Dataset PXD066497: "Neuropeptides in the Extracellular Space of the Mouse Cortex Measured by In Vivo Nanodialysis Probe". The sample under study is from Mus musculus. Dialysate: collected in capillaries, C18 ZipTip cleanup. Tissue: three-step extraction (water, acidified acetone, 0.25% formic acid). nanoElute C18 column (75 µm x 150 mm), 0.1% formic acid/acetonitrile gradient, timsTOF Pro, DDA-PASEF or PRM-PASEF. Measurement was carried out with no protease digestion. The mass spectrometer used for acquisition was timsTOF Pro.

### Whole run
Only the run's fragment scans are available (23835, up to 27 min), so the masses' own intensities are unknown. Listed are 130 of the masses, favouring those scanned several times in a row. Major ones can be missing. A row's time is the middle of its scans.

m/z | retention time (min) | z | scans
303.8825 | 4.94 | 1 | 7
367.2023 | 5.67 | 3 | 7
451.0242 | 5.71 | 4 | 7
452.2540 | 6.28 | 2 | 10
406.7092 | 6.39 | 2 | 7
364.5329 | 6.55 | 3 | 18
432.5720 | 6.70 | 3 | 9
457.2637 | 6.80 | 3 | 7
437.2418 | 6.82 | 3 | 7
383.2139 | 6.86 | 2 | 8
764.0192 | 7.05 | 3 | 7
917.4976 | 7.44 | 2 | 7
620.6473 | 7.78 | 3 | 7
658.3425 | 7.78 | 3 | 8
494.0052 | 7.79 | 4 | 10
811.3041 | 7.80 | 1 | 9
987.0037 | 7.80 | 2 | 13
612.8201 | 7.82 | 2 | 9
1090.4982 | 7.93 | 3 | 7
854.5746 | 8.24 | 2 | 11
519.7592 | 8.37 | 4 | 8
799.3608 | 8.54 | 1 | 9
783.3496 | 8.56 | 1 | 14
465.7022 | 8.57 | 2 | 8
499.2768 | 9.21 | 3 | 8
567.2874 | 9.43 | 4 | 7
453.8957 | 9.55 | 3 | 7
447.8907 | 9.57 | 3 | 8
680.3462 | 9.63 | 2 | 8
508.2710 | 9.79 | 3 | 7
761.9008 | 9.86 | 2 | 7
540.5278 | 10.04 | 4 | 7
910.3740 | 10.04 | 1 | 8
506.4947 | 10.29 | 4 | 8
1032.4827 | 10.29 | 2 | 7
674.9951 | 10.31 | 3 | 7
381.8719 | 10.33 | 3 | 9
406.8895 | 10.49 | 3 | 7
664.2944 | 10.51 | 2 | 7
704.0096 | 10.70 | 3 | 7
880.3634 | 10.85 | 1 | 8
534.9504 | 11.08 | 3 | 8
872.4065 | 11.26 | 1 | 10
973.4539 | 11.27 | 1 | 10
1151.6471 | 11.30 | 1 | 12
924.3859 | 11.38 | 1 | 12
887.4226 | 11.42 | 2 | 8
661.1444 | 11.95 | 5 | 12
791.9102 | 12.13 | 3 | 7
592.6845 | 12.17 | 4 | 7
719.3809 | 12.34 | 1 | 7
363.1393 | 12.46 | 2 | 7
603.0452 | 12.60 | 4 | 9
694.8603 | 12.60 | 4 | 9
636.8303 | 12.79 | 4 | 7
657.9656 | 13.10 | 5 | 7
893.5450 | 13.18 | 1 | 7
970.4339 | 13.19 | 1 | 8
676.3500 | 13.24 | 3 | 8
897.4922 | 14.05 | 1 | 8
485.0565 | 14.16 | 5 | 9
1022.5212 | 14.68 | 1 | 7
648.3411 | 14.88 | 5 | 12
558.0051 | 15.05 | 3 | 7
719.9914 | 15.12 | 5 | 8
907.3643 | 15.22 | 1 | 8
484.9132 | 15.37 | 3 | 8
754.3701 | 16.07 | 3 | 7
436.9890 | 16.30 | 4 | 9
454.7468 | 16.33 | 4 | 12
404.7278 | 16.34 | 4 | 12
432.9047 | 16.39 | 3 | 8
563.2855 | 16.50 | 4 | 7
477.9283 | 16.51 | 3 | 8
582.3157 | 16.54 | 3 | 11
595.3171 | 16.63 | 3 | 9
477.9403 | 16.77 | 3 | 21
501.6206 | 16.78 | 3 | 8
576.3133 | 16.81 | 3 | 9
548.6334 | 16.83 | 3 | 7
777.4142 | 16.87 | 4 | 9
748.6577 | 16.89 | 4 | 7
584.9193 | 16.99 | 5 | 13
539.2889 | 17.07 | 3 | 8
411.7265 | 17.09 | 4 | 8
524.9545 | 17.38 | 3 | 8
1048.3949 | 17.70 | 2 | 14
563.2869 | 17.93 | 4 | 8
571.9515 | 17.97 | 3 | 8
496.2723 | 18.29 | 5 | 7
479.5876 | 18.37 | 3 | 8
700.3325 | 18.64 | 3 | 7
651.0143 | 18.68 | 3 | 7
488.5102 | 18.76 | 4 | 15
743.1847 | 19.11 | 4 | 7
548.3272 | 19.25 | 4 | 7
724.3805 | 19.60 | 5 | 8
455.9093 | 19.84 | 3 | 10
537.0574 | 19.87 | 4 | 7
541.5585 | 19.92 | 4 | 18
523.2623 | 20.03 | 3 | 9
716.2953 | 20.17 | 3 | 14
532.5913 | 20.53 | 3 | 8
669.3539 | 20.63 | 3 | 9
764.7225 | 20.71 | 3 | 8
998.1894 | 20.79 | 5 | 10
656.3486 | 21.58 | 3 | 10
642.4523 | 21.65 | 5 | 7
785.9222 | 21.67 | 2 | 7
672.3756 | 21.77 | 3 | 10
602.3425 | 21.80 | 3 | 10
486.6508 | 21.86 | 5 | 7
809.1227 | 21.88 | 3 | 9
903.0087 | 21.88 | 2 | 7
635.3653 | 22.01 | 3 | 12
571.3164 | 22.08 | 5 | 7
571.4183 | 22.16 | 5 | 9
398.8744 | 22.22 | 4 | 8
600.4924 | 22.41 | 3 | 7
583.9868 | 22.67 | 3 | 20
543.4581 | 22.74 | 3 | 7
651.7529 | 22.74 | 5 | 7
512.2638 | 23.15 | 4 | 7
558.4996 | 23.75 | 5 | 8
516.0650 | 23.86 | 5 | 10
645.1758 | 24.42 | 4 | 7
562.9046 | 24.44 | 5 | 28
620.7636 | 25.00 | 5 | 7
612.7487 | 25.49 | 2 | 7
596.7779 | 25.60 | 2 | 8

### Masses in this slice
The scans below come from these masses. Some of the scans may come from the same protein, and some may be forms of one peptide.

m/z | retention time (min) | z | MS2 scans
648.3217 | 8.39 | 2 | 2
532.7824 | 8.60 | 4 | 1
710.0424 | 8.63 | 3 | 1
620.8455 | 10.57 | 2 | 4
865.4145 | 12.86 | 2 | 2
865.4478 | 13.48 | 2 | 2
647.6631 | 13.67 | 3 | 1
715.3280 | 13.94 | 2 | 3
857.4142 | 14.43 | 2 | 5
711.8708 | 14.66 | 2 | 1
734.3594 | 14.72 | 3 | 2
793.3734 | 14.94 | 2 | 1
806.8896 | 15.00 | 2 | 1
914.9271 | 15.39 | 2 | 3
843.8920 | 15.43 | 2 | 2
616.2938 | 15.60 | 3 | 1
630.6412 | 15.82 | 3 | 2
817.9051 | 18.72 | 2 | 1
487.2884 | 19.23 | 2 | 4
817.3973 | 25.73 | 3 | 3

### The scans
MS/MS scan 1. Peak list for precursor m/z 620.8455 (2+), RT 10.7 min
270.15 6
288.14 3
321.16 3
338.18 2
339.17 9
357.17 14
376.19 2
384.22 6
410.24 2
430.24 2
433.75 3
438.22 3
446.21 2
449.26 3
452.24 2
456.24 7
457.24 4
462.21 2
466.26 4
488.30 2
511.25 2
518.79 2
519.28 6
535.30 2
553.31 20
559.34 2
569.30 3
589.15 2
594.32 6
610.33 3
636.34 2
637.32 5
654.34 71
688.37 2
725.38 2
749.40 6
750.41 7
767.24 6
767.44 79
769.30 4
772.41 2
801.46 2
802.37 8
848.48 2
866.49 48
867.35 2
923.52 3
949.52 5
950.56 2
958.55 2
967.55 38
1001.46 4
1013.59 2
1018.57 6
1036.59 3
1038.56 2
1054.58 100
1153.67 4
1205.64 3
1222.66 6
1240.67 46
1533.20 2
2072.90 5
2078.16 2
Annotation: no assignments
ID: no reliable match

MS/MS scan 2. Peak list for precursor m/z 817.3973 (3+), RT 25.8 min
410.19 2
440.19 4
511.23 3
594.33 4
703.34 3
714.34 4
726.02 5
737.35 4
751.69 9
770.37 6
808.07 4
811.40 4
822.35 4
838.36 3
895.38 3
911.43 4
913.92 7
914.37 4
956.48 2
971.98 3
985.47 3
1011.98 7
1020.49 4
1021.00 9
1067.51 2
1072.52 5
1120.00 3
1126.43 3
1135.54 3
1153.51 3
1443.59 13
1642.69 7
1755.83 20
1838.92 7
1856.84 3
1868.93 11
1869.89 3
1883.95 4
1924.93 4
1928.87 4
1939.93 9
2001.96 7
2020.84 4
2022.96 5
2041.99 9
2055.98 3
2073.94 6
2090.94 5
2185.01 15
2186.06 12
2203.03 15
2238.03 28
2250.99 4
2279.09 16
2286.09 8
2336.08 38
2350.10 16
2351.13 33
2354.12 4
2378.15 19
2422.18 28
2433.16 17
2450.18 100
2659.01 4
Annotation: no assignments
ID: unassigned

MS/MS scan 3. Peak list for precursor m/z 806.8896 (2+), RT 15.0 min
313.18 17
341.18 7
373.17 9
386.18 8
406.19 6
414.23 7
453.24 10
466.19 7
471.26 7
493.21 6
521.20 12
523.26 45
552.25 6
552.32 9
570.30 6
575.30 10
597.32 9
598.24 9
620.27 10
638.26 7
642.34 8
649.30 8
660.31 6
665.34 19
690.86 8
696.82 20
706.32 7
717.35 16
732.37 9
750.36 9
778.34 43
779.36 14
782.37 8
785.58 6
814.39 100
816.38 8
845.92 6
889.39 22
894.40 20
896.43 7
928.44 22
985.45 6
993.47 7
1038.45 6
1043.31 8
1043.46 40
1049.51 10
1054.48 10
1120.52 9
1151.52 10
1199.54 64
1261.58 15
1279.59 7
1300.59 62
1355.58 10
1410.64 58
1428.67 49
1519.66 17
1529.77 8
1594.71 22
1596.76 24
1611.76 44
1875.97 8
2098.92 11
Annotation: 523.26 (y4+); 660.31 (y5+ +H); 717.35 (y6+ +G); 814.39 (y7+ +P); 928.44 (y8+ +N); 1043.46 (y9+ +D); 1199.54 (y11+ +GV); 1300.59 (y12+ +T); 1428.67 (y13+ +Q); 313.18 (b3+ +AIQ); 414.23 (b4+ +T); 471.26 (b5+ +G); 896.43 (b9+); 732.37 (b14++); 1410.64 (y13-H2O+); 706.32 (y13-NH3++); 453.24 (b5-H2O+); 552.32 (b6-H2O+); 782.37 (b8-NH3+)
ID: AIQTGVDNPGHPYIM (99%)

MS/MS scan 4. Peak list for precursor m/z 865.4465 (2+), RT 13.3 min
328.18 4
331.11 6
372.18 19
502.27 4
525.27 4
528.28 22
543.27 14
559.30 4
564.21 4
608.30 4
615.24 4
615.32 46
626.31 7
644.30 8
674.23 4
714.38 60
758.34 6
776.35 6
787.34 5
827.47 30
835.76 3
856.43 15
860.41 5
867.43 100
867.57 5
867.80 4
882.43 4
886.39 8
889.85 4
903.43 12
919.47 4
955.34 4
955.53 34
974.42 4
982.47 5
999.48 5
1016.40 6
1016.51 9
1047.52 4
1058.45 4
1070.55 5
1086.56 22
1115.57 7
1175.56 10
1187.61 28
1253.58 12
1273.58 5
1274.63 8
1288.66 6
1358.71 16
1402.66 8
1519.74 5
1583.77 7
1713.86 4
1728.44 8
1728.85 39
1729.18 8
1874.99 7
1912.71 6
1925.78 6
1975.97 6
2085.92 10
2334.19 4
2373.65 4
Annotation: 372.18 (y3+ +PQQ); 528.28 (y4+ +R); 615.32 (y5+ +S); 714.38 (y6+ +V); 827.47 (y7+ +L); 955.53 (y8+ +Q); 1086.56 (y9+ +M); 1187.61 (y10+ +T); 1288.66 (y11+ +T); 328.18 (b3+ +IVD); 543.27 (b5+ +NT); 903.43 (b8+ +TMQ); 1016.51 (b9+ +L); 1115.57 (b10+ +V); 1358.71 (b12+ +SR); 525.27 (b5-H2O+); 626.31 (b6-H2O+); 758.34 (b7-NH3+); 886.39 (b8-NH3+); 999.48 (b9-NH3+); 856.43 (precursor-H2O++)
ID: IVDNTTMQLVSRPQQ (99%)

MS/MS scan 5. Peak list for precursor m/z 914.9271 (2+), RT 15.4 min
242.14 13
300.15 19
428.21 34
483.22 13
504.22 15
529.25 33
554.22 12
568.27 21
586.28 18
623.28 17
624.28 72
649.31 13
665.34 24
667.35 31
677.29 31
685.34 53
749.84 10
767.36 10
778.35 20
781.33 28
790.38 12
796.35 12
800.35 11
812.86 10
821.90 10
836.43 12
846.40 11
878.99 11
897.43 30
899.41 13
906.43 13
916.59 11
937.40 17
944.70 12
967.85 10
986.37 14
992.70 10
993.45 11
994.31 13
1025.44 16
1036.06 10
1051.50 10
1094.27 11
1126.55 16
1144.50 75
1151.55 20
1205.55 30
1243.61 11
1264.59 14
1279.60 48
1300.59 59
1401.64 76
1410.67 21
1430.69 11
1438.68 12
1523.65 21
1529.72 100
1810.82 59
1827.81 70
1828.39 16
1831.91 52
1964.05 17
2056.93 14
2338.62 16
Annotation: 1144.50 (y10+); 1300.59 (y12+ +GV); 1401.64 (y13+ +T); 821.90 (y15++ +IQ); 300.15 (b3+ +DAI); 428.21 (b4+ +Q); 529.25 (b5+ +T); 586.28 (b6+ +G); 685.34 (b7+ +V); 1205.55 (b12+); 897.43 (y8-H2O+); 568.27 (b6-H2O+); 993.45 (b10-H2O+); 846.40 (b16-H2O++)
ID: DAIQTGVDNPGHPYIMT (90%)

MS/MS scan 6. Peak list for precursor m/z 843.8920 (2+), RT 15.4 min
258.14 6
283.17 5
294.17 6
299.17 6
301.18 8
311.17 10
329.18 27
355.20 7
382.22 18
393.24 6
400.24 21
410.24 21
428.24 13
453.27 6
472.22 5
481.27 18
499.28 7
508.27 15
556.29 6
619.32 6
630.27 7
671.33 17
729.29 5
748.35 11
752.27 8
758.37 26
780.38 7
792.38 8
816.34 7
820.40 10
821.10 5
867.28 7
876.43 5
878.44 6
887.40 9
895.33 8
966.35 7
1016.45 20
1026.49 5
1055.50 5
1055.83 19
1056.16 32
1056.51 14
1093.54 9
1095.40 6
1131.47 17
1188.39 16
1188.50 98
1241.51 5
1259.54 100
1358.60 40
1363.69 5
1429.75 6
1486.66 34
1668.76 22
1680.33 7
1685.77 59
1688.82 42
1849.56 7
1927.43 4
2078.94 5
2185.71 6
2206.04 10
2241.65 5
Annotation: 393.24 (y3+ +VFK); 508.27 (y4+ +D); 758.37 (y6+ +SY); 887.40 (y7+ +E); 1131.47 (y9+ +DE); 1188.50 (y10+ +G); 1259.54 (y11+ +A); 630.27 (y11++); 1358.60 (y12+ +V); 1486.66 (y14+ +GA); 258.14 (b3+ +TVG); 329.18 (b4+ +A); 428.24 (b5+ +V); 499.28 (b6+ +A); 671.33 (b8+ +GD); 1016.45 (b11+ +EES); 1241.51 (y11-H2O+); 311.17 (b4-H2O+); 410.24 (b5-H2O+); 481.27 (b6-H2O+); 301.18 (a4+)
ID: TVGAVAGDEESYDVFK (99%)

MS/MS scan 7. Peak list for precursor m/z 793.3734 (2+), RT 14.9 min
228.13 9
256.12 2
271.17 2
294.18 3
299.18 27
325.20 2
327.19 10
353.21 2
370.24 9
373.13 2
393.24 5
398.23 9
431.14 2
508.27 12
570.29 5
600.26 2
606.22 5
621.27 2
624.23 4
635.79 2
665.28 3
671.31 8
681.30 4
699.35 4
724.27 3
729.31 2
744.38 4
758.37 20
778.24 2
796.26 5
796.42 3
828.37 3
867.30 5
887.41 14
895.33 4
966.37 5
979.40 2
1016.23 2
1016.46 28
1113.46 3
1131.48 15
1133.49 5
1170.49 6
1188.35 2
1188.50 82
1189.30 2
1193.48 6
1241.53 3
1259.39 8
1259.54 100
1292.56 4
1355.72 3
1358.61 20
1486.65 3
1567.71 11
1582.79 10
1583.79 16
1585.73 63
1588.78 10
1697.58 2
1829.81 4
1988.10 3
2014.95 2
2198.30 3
Relative to scan 6, this peptide measures about 101.04 Da lighter. Shared peaks include that scan's y4+, y6+, y7+, y9+, y10+, y11+, y12+ and y14+. Shifted by that mass: scan 6's b8+ to 570.29 (b7+ here).
Annotation: 294.18 (y2+ +FK); 393.24 (y3+ +V); 508.27 (y4+ +D); 758.37 (y6+ +SY); 887.41 (y7+ +E); 1016.46 (y8+ +E); 1131.48 (y9+ +D); 1188.50 (y10+ +G); 1259.54 (y11+ +A); 1358.61 (y12+ +V); 1486.65 (y14+ +GA); 398.23 (b5+); 570.29 (b7+ +GD); 828.37 (b9+ +EE); 1193.48 (b12+ +SYD); 1292.56 (b13+ +V); 1113.46 (y9-H2O+); 1170.49 (y10-H2O+); 1241.53 (y11-H2O+); 621.27 (y11-H2O++); 1585.73 (precursor+)
ID: VGAVAGDEESYDVFK (99%)

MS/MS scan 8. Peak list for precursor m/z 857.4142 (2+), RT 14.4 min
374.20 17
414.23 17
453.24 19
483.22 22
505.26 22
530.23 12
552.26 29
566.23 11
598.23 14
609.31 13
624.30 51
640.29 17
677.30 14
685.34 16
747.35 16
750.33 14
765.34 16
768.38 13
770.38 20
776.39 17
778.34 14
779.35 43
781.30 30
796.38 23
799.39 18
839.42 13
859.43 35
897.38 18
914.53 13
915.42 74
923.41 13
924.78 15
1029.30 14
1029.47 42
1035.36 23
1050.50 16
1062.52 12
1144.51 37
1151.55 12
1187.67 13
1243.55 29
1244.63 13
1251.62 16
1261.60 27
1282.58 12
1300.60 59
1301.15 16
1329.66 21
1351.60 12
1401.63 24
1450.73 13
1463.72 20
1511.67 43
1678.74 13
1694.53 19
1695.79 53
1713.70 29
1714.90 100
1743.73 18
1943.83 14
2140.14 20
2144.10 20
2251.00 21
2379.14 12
Compared with scan 3, the neutral mass is about 101.05 Da heavier. Shared peaks include scan 3's b4+. Shifted by that mass: scan 3's y4+ to 624.30 (y5+ here), y7+ to 915.42 (y8+ here), y8+ to 1029.47 (y9+ here), y9+ to 1144.51 (y10+ here), y11+ to 1300.60 (y12+ here).
Annotation: 624.30 (y5+); 915.42 (y8+ +PGH); 1029.47 (y9+ +N); 1144.51 (y10+ +D); 1243.55 (y11+ +V); 1300.60 (y12+ +G); 1401.63 (y13+ +T); 765.34 (y14++ +Q); 414.23 (b4+); 685.34 (b7+ +GVD); 799.39 (b8+ +N); 1463.72 (b14+); 1282.58 (y12-H2O+); 1511.67 (y14-H2O+); 453.24 (b5-H2O+)
ID: AIQTGVDNPGHPYIMT (99%)

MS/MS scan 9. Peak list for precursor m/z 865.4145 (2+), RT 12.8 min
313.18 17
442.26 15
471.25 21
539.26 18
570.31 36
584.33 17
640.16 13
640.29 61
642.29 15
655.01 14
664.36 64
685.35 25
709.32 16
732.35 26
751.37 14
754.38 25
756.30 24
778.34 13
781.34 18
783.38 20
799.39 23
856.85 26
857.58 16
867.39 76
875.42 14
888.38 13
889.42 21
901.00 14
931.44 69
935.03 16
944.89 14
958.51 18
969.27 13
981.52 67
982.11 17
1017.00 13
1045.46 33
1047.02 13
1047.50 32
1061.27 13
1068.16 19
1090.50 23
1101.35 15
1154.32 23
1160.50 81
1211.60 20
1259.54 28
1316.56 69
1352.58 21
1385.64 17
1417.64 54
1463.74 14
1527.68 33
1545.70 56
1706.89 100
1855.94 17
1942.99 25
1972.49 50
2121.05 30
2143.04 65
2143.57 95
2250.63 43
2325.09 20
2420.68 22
Relative to scan 8, this peptide measures about 16.00 Da heavier. The peaks in common include scan 8's b7+, b8+ and b14+. Moved by the same mass: that scan's y5+ to 640.29, y8+ to 931.44, y9+ to 1045.46, y10+ to 1160.50, y11+ to 1259.54.
Annotation: 640.29 (y5+); 931.44 (y8+ +PGH); 1045.46 (y9+ +N); 1160.50 (y10+ +D); 1259.54 (y11+ +V); 1316.56 (y12+ +G); 1417.64 (y13+ +T); 709.32 (y13++); 1545.70 (y14+ +Q); 313.18 (b3+ +AIQ); 471.25 (b5+ +TG); 685.35 (b7+ +VD); 799.39 (b8+ +N); 1090.50 (b11+ +PGH); 1463.74 (b14+ +PYI); 732.35 (b14++); 1527.68 (y14-H2O+)
ID: AIQTGVDNPGHPYIM(ox)T (98%)

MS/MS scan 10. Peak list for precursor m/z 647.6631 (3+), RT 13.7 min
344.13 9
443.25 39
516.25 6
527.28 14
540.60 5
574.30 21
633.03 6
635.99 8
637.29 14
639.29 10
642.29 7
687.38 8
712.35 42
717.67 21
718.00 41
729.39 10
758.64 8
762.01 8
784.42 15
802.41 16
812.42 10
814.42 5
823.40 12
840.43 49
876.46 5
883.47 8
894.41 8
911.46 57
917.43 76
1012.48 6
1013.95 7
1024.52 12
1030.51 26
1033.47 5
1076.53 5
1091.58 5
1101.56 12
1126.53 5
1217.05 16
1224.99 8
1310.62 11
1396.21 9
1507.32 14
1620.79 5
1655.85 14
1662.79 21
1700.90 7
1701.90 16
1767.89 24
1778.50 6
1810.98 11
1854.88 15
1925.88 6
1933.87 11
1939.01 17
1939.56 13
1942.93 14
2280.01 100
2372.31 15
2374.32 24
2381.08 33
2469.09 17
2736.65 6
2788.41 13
Annotation: 574.30 (y5+); 687.38 (y6+ +L); 802.41 (y7+ +D); 917.43 (y8+ +D); 1030.51 (y9+ +I); 1101.56 (y10+ +A); 527.28 (b4+); 840.43 (b7+ +QGQ); 911.46 (b8+ +A); 823.40 (b7-NH3+); 883.47 (a8+)
ID: QRLEQGQAIDDLMPAQK (90%)

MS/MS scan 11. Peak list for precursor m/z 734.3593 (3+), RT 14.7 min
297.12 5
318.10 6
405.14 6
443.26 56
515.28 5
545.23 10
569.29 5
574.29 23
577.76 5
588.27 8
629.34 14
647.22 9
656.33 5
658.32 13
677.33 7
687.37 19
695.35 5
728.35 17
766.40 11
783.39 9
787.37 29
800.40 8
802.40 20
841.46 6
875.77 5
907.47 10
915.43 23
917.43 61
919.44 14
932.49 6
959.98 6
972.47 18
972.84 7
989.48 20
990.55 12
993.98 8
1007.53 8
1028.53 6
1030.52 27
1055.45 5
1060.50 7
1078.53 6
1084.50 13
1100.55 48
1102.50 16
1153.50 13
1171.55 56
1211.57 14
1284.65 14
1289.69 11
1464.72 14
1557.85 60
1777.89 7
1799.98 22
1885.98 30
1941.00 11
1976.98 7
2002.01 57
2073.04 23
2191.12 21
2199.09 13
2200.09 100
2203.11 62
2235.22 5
Compared with scan 10, this peptide measures about 260.09 Da heavier. The peaks in common include scan 10's y5+, y6+, y7+, y8+ and y9+. Moved by the same mass: that scan's b4+ to 787.37 (b6+ here), b8+ to 1171.55 (b10+ here).
Annotation: 443.26 (y4+); 574.29 (y5+ +M); 687.37 (y6+ +L); 802.40 (y7+ +D); 917.43 (y8+ +D); 1030.52 (y9+ +I); 1941.00 (y17+); 658.32 (b5+); 787.37 (b6+ +E); 915.43 (b7+ +Q); 972.47 (b8+ +G); 1171.55 (b10+ +QA); 1284.65 (b11+ +I); 577.76 (b10-NH3++); 919.44 (b16-H2O++); 728.35 (precursor-H2O+++)
ID: MEQRLEQGQAIDDLMPAQK (99%)

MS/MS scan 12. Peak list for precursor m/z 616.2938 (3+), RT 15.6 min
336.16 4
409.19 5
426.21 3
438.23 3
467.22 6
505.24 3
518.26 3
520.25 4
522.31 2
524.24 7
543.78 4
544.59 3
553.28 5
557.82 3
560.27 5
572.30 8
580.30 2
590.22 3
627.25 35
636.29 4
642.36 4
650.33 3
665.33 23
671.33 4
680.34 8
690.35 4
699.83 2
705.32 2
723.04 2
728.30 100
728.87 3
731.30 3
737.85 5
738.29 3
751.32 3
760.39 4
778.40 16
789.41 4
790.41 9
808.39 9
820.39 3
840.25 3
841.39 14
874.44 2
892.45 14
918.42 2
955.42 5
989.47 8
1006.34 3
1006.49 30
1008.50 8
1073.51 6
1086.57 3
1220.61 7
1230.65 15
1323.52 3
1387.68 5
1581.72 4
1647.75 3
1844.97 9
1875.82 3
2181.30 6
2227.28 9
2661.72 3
Annotation: 524.24 (y4+); 627.25 (y5+ +C); 728.30 (y6+ +T); 841.39 (y7+ +I); 955.42 (y8+ +N); 665.33 (b6+); 778.40 (b7+ +I); 892.45 (b8+ +N); 1006.49 (b9+ +N); 1220.61 (b11+ +IT); 518.26 (b5-H2O+); 760.39 (b7-H2O+); 874.44 (b8-H2O+); 989.47 (b9-NH3+); 467.22 (internal-HSIE)
ID: TPHSIEINNITCDSFR (90%)

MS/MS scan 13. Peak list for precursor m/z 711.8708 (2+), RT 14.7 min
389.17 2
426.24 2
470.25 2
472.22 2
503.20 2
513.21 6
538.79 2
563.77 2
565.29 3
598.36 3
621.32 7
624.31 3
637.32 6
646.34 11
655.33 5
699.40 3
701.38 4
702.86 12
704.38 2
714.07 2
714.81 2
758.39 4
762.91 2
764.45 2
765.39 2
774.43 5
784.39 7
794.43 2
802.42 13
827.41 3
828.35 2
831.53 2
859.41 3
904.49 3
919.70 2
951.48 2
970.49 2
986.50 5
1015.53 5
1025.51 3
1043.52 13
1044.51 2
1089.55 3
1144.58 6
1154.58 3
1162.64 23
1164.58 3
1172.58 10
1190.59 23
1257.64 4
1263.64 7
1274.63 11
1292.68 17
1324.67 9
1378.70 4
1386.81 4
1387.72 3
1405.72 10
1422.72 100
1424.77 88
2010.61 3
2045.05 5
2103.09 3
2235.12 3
Annotation: 621.32 (y6+); 598.36 (b5+); 701.38 (b6+ +C); 802.42 (b7+ +T); 986.50 (b9+ +PS); 1043.52 (b10+ +G); 1190.59 (b11+ +F); 1025.51 (b10-H2O+); 1172.58 (b11-H2O+); 637.32 (b12-H2O++); 774.43 (a7+); 1015.53 (a10+); 702.86 (precursor-H2O++)
ID: ELRAKCTPSGFTL (99%)

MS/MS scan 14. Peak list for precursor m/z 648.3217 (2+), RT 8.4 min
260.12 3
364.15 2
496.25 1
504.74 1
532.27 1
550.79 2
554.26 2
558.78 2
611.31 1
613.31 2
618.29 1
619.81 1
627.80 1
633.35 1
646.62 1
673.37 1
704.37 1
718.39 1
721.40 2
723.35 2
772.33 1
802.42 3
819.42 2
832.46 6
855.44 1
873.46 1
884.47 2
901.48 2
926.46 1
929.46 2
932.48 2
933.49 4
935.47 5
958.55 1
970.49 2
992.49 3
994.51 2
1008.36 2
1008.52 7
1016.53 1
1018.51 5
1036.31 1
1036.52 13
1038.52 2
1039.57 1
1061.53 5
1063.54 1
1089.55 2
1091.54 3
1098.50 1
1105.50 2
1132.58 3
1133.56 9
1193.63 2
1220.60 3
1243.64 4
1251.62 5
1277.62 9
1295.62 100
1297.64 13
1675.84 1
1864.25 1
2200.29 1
Annotation: 260.12 (y3+ +PSG); 819.42 (y8+); 932.48 (y9+ +L); 1061.53 (y10+ +E); 1132.58 (y11+ +A); 364.15 (b3+ +YAE); 633.35 (b5+ +LR); 704.37 (b6+ +A); 832.46 (b7+ +K); 935.47 (b8+ +C); 1036.52 (b9+ +T); 1133.56 (b10+ +P); 1220.60 (b11+ +S); 1018.51 (b9-H2O+); 558.78 (b10-NH3++); 1008.52 (a9+)
ID: YAELRAKCTPSG (99%)

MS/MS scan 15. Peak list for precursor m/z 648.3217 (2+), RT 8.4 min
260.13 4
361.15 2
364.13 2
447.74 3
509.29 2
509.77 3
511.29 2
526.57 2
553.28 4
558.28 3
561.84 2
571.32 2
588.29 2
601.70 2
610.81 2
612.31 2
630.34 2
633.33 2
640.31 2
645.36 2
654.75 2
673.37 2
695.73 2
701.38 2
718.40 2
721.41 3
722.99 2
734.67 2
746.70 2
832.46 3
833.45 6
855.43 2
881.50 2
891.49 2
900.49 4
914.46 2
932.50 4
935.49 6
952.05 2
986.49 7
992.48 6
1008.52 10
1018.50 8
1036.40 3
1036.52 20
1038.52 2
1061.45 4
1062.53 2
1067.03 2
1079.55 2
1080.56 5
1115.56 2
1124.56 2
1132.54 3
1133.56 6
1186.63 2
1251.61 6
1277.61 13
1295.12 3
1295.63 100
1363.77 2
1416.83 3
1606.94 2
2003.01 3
The same precursor as scan 14 and at about the same time. The peaks in common include scan 14's b5+, b7+, b8+, b9+, b10+, y3+ and y9+.
Annotation: 260.13 (y3+ +PSG); 932.50 (y9+); 633.33 (b5+); 832.46 (b7+ +AK); 935.49 (b8+ +C); 1036.52 (b9+ +T); 1133.56 (b10+ +P); 610.81 (b11++ +S); 558.28 (y11-NH3++); 1018.50 (b9-H2O+); 509.77 (b9-H2O++); 1115.56 (b10-H2O+); 1008.52 (a9+); 1295.63 (precursor+)
ID: YAELRAKCTPSG (99%)

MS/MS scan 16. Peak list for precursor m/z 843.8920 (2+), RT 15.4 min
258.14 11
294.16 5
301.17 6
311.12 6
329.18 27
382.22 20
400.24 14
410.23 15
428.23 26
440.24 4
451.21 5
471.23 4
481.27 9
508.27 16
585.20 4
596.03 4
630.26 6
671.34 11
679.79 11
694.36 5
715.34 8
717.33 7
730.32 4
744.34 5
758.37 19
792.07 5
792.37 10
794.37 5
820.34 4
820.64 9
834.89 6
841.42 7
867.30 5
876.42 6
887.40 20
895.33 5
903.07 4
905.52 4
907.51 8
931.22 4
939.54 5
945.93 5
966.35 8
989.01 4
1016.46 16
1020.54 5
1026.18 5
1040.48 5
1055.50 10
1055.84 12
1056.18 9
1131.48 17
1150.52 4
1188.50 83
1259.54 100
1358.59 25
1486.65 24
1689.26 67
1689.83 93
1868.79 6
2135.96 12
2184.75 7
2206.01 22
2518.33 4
Same precursor as scan 6 and at about the same time. The peaks in common include that scan's y6+, y7+, y9+, y10+, y11+, y11++, y12+ and y14+.
Annotation: 508.27 (y4+); 758.37 (y6+ +SY); 887.40 (y7+ +E); 1131.48 (y9+ +DE); 1188.50 (y10+ +G); 1259.54 (y11+ +A); 630.26 (y11++); 1358.59 (y12+ +V); 679.79 (y12++); 715.34 (y13++ +A); 1486.65 (y14+ +G); 258.14 (b3+ +TVG); 329.18 (b4+ +A); 671.34 (b8+); 1016.46 (b11+ +EES); 410.23 (b5-H2O+); 481.27 (b6-H2O+); 834.89 (precursor-H2O++)
ID: TVGAVAGDEESYDVFK (99%)

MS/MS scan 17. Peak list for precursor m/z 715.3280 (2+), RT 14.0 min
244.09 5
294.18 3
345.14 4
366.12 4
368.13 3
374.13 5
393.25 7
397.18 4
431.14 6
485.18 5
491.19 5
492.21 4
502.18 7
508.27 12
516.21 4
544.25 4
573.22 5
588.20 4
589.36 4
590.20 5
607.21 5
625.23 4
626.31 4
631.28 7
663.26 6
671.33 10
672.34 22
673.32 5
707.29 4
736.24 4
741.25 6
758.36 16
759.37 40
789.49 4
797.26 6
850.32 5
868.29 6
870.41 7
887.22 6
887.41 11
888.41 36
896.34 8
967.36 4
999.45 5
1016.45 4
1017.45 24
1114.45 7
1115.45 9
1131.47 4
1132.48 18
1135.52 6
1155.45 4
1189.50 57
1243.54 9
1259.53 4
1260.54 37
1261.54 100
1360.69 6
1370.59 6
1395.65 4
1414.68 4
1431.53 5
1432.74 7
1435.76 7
Compared with scan 7, this peptide measures about 156.09 Da lighter. Recurring here: scan 7's y2+, y3+, y4+, y6+, y7+, y8+, y9+ and y11+.
Annotation: 294.18 (y2+ +FK); 393.25 (y3+ +V); 508.27 (y4+ +D); 671.33 (y5+ +Y); 758.36 (y6+ +S); 887.41 (y7+ +E); 1016.45 (y8+ +E); 1131.47 (y9+ +D); 1259.53 (y11+ +AG); 1114.45 (y9-NH3+)
ID: AVAGDEESYDVFK (90%)

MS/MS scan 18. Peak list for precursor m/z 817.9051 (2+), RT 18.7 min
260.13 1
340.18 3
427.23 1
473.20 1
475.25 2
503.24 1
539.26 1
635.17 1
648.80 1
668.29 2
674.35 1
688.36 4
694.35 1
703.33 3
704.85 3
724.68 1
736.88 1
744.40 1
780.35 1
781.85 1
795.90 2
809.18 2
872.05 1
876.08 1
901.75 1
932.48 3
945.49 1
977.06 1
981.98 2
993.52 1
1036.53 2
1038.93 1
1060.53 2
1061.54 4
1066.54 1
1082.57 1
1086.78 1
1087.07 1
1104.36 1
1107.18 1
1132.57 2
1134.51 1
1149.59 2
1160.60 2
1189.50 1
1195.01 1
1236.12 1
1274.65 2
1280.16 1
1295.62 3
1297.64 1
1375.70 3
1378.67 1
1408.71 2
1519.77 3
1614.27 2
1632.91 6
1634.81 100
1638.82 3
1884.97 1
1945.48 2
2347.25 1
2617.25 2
Relative to scan 14, this peptide measures about 339.17 Da heavier. The peaks in common include that scan's y3+, y9+, y10+ and y11+. Moved by the same mass: that scan's b3+ to 703.33 (b6+ here), b8+ to 1274.65 (b11+ here), b9+ to 1375.70 (b12+ here).
Annotation: 260.13 (y3+ +PSG); 932.48 (y9+); 1061.54 (y10+ +E); 1132.57 (y11+ +A); 1295.62 (y12+ +Y); 1408.71 (y13+ +L); 340.18 (b3+ +PEL); 703.33 (b6+ +YAE); 1274.65 (b11+); 1375.70 (b12+ +T); 688.36 (b12++); 736.88 (b13++ +P); 1519.77 (y14-H2O+); 1634.81 (precursor+)
ID: PELYAELRAKCTPSG (99%)

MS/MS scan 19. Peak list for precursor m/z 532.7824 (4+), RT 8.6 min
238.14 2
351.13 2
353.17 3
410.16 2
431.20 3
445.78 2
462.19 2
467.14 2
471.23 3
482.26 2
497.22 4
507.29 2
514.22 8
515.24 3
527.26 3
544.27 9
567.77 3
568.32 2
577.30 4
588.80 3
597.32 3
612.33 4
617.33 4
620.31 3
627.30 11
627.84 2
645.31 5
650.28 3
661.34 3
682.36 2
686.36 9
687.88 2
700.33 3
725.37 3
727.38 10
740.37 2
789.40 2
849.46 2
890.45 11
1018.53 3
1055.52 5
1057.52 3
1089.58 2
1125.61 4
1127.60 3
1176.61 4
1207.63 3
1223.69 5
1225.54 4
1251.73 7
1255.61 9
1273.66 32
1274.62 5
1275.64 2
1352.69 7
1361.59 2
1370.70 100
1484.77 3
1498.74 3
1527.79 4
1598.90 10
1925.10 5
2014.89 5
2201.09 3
Annotation: 727.38 (y7+); 890.45 (y8+ +Y); 1018.53 (y9+ +K); 1089.58 (y10+ +A); 1176.61 (y11+ +S); 588.80 (y11++); 1273.66 (y12+ +P); 1370.70 (y13+ +P); 544.27 (b5+); 645.31 (b6+ +T); 1352.69 (y13-H2O+); 627.30 (b6-H2O+); 1498.74 (b15-NH3+)
ID: ISSQQTIPPSAKYGGRHTVT (90%)

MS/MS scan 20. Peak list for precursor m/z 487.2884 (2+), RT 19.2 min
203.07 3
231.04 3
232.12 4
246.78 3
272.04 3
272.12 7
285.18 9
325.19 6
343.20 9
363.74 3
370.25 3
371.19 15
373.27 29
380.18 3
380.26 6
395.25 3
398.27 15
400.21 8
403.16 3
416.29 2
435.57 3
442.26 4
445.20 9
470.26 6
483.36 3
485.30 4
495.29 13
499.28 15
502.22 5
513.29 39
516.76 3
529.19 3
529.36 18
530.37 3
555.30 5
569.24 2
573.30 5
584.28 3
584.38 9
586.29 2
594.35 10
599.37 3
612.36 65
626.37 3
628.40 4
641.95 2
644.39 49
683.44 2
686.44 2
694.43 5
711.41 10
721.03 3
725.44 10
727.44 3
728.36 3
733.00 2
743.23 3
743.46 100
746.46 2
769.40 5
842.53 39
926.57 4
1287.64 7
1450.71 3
Annotation: 373.27 (y3+ +KLL); 529.36 (y5+ +GV); 644.39 (y6+ +D); 743.46 (y7+ +V); 842.53 (y8+ +V); 445.20 (b4+); 502.22 (b5+ +G); 626.37 (y6-H2O+); 725.44 (y7-H2O+); 371.19 (internal-VVDG); 398.27 (internal-GVKL); 400.21 (internal-DGVK)
ID: MVVDGVKLL (99%)

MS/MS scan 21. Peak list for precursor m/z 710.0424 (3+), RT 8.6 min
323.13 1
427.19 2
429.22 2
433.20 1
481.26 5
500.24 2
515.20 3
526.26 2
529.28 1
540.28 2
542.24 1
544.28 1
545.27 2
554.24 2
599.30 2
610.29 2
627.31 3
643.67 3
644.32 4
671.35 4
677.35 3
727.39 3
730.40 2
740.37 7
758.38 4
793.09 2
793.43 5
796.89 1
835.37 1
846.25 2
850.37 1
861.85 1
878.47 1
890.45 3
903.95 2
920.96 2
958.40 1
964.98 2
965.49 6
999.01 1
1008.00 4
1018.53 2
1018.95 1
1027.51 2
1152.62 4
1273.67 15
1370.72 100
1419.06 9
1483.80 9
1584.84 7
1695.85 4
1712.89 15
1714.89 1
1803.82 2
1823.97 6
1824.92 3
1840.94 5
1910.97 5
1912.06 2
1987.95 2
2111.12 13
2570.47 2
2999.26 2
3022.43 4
Same neutral mass as scan 19, in a different charge state and at about the same time. Recurring here: scan 19's y7+, y8+, y9+, y12+ and y13+.
Annotation: 727.39 (y7+); 890.45 (y8+ +Y); 1018.53 (y9+ +K); 1273.67 (y12+ +PSA); 1370.72 (y13+ +P); 1483.80 (y14+ +I); 1584.84 (y15+ +T); 1712.89 (y16+ +Q); 1840.94 (y17+ +Q); 1008.00 (y19++ +SS); 677.35 (y13-NH3++); 1695.85 (y16-NH3+); 1823.97 (y17-NH3+); 1910.97 (y18-NH3+); 999.01 (y19-H2O++); 526.26 (b5-H2O+); 627.31 (b6-H2O+)
ID: ISSQQTIPPSAKYGGRHTVT (99%)

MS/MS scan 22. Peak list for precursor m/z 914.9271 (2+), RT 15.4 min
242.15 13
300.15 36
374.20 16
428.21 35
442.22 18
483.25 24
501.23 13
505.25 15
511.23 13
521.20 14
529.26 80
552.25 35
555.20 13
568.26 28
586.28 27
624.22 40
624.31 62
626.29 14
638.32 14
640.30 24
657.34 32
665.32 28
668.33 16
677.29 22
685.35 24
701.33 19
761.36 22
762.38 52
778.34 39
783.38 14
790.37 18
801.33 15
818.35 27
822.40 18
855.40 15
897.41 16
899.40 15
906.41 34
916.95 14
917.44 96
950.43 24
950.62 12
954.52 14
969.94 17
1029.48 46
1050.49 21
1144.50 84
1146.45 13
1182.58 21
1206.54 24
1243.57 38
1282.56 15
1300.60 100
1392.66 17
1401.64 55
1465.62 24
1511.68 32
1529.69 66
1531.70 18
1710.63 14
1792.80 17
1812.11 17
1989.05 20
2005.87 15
Same precursor as scan 5 and at about the same time. The peaks in common include scan 5's b3+, b4+, b5+, b6+, b7+, y10+, y12+ and y13+.
Annotation: 624.31 (y5+); 761.36 (y6+ +H); 1029.48 (y9+ +NPG); 1144.50 (y10+ +D); 1243.57 (y11+ +V); 1300.60 (y12+ +G); 1401.64 (y13+ +T); 701.33 (y13++); 1529.69 (y14+ +Q); 300.15 (b3+ +DAI); 428.21 (b4+ +Q); 529.26 (b5+ +T); 586.28 (b6+ +G); 685.35 (b7+ +V); 855.40 (b16++); 1282.56 (y12-H2O+); 1511.68 (y14-H2O+); 568.26 (b6-H2O+); 1050.49 (b11-H2O+); 906.41 (precursor-NH3++); 242.15 (internal-IQ); 374.20 (internal-PYI)
ID: DAIQTGVDNPGHPYIMT (99%)

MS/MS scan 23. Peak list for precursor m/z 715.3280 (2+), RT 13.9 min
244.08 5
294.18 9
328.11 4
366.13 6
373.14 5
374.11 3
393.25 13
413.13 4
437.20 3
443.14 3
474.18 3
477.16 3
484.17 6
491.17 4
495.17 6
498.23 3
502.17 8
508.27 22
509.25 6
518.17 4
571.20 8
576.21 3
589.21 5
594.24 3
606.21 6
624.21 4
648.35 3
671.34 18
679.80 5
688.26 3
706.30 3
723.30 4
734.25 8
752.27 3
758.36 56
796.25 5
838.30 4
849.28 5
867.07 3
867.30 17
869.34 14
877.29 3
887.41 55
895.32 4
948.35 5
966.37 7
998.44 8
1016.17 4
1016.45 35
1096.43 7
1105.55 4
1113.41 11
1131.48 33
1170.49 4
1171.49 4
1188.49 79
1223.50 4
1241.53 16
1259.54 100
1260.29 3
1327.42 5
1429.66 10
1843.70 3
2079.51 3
The same precursor as scan 17 and at about the same time. The peaks in common include that scan's y3+, y4+, y5+, y6+, y7+, y8+, y9+ and y11+.
Annotation: 294.18 (y2+ +FK); 393.25 (y3+ +V); 508.27 (y4+ +D); 671.34 (y5+ +Y); 758.36 (y6+ +S); 887.41 (y7+ +E); 1016.45 (y8+ +E); 1131.48 (y9+ +D); 1188.49 (y10+ +G); 1259.54 (y11+ +A); 679.80 (y12++ +V); 998.44 (y8-H2O+); 1170.49 (y10-H2O+); 1171.49 (y10-NH3+); 1241.53 (y11-H2O+); 366.13 (internal-SYD); 373.14 (internal-AGDE); 374.11 (internal-DEE); 495.17 (internal-ESYD)
ID: AVAGDEESYDVFK (99%)

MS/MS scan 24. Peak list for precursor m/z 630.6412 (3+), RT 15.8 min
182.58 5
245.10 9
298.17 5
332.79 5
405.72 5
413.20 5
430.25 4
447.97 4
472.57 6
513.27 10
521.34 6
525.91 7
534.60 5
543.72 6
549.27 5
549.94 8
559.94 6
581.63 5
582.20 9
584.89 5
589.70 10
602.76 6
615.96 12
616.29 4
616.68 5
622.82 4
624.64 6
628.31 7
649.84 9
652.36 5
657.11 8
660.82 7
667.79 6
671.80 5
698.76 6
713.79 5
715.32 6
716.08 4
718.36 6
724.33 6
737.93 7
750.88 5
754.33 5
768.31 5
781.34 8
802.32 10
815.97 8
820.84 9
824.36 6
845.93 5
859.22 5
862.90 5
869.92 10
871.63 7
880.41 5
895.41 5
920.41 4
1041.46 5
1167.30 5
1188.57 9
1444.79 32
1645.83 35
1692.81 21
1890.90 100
Annotation: 513.27 (y9++); 413.20 (b4+); 602.76 (b11++); 1645.83 (b15+); 298.17 (a3+); 624.64 (precursor-H2O+++)
ID: PDLSSHNNHMAKVLTPE (90%)

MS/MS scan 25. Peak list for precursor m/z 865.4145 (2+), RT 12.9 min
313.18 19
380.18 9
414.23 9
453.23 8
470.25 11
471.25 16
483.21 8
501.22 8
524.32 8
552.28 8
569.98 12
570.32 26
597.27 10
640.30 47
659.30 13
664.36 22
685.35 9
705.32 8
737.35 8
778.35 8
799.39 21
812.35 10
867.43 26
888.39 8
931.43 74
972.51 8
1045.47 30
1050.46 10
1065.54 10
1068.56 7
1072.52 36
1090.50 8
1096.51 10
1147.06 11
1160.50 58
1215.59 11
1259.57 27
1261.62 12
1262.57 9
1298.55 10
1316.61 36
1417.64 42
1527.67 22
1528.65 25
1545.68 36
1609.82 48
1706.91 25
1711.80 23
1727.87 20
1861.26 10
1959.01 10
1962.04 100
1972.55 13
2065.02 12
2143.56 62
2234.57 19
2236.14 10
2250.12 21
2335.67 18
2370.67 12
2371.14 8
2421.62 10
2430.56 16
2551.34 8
Same precursor as scan 9 and at about the same time. The peaks in common include that scan's b7+, b8+, y5+, y8+, y9+, y10+, y13+ and y14+.
Annotation: 380.18 (y3+ +IM(ox)T); 640.30 (y5+ +PY); 931.43 (y8+ +PGH); 1045.47 (y9+ +N); 1160.50 (y10+ +D); 1259.57 (y11+ +V); 1316.61 (y12+ +G); 1417.64 (y13+ +T); 1545.68 (y14+ +Q); 313.18 (b3+ +AIQ); 471.25 (b5+ +TG); 570.32 (b6+ +V); 685.35 (b7+ +D); 799.39 (b8+ +N); 867.43 (y8-CH4SO+); 1527.67 (y14-H2O+); 1528.65 (y14-NH3+); 1072.52 (b11-H2O+)
ID: AIQTGVDNPGHPYIM(ox)T (98%)

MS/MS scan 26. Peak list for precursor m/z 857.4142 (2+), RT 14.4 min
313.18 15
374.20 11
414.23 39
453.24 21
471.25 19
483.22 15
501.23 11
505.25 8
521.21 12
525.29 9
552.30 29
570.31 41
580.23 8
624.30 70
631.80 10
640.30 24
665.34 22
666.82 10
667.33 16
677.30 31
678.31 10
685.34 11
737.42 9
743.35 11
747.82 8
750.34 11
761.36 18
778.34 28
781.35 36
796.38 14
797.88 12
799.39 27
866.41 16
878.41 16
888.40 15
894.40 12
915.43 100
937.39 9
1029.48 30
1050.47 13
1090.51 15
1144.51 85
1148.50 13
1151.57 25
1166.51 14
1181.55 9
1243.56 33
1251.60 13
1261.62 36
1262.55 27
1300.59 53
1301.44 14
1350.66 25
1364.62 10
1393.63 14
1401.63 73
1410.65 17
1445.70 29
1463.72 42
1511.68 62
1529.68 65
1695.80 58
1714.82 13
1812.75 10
The same precursor as scan 8 and at about the same time. Shared peaks include scan 8's b14+, y5+, y8+, y9+, y10+, y11+, y12+ and y13+.
Annotation: 624.30 (y5+); 761.36 (y6+ +H); 915.43 (y8+ +PG); 1029.48 (y9+ +N); 1144.51 (y10+ +D); 1243.56 (y11+ +V); 1300.59 (y12+ +G); 1401.63 (y13+ +T); 1529.68 (y14+ +Q); 313.18 (b3+ +AIQ); 414.23 (b4+ +T); 471.25 (b5+ +G); 570.31 (b6+ +V); 685.34 (b7+ +D); 799.39 (b8+ +N); 1090.51 (b11+ +PGH); 1350.66 (b13+ +PY); 1463.72 (b14+ +I); 797.88 (b15++ +M); 743.35 (y6-H2O+); 1511.68 (y14-H2O+); 453.24 (b5-H2O+); 552.30 (b6-H2O+); 667.33 (b7-H2O+); 666.82 (b13-H2O++); 1445.70 (b14-H2O+); 374.20 (internal-PYI); 665.34 (internal-PGHPYI)
ID: AIQTGVDNPGHPYIMT (99%)

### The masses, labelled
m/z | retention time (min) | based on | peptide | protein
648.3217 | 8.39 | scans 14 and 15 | YAELRAKCTPSG | Ckb
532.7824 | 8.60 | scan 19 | ISSQQTIPPSAKYGGRHTVT | Idh3g
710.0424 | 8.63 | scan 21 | ISSQQTIPPSAKYGGRHTVT | Idh3g
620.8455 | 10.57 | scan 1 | unassigned | -
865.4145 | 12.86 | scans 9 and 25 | AIQTGVDNPGHPYIM(ox)T | Ckb
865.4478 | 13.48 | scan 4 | IVDNTTMQLVSRPQQ | Idh3g
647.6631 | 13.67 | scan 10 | QRLEQGQAIDDLMPAQK | Ckb
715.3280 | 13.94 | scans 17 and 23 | AVAGDEESYDVFK | Ckb
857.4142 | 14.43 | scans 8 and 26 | AIQTGVDNPGHPYIMT | Ckb
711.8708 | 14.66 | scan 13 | ELRAKCTPSGFTL | Ckb
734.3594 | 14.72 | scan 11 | MEQRLEQGQAIDDLMPAQK | Ckb
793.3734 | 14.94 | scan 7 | VGAVAGDEESYDVFK | Ckb
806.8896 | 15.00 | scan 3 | AIQTGVDNPGHPYIM | Ckb
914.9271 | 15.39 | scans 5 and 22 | DAIQTGVDNPGHPYIMT | Ckb
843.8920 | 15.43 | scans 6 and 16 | TVGAVAGDEESYDVFK | Ckb
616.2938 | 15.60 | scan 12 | TPHSIEINNITCDSFR | Phyhip
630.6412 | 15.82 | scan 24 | PDLSSHNNHMAKVLTPE | Ckb
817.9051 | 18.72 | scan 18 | PELYAELRAKCTPSG | Ckb
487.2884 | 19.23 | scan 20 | MVVDGVKLL | Ckb
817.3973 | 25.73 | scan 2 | unassigned | -

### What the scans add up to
- Scans 3, 5, 6, 7, 8, 9, 10, 11, 13, 14, 15, 16, 17, 18, 20, 22, 23, 24, 25 and 26: 13 peptides of Creatine kinase B-type (Ckb, Q04447). These scans cover residues 21-53, 55-86, 352-360 and 363-381 of its 381 residues.
- Scans 4, 19 and 21: 2 peptides of Isocitrate dehydrogenase [NAD] subunit gamma 1, mitochondrial (Idh3g, P70404). These scans cover residues 39-58 and 252-266 of its 393 residues.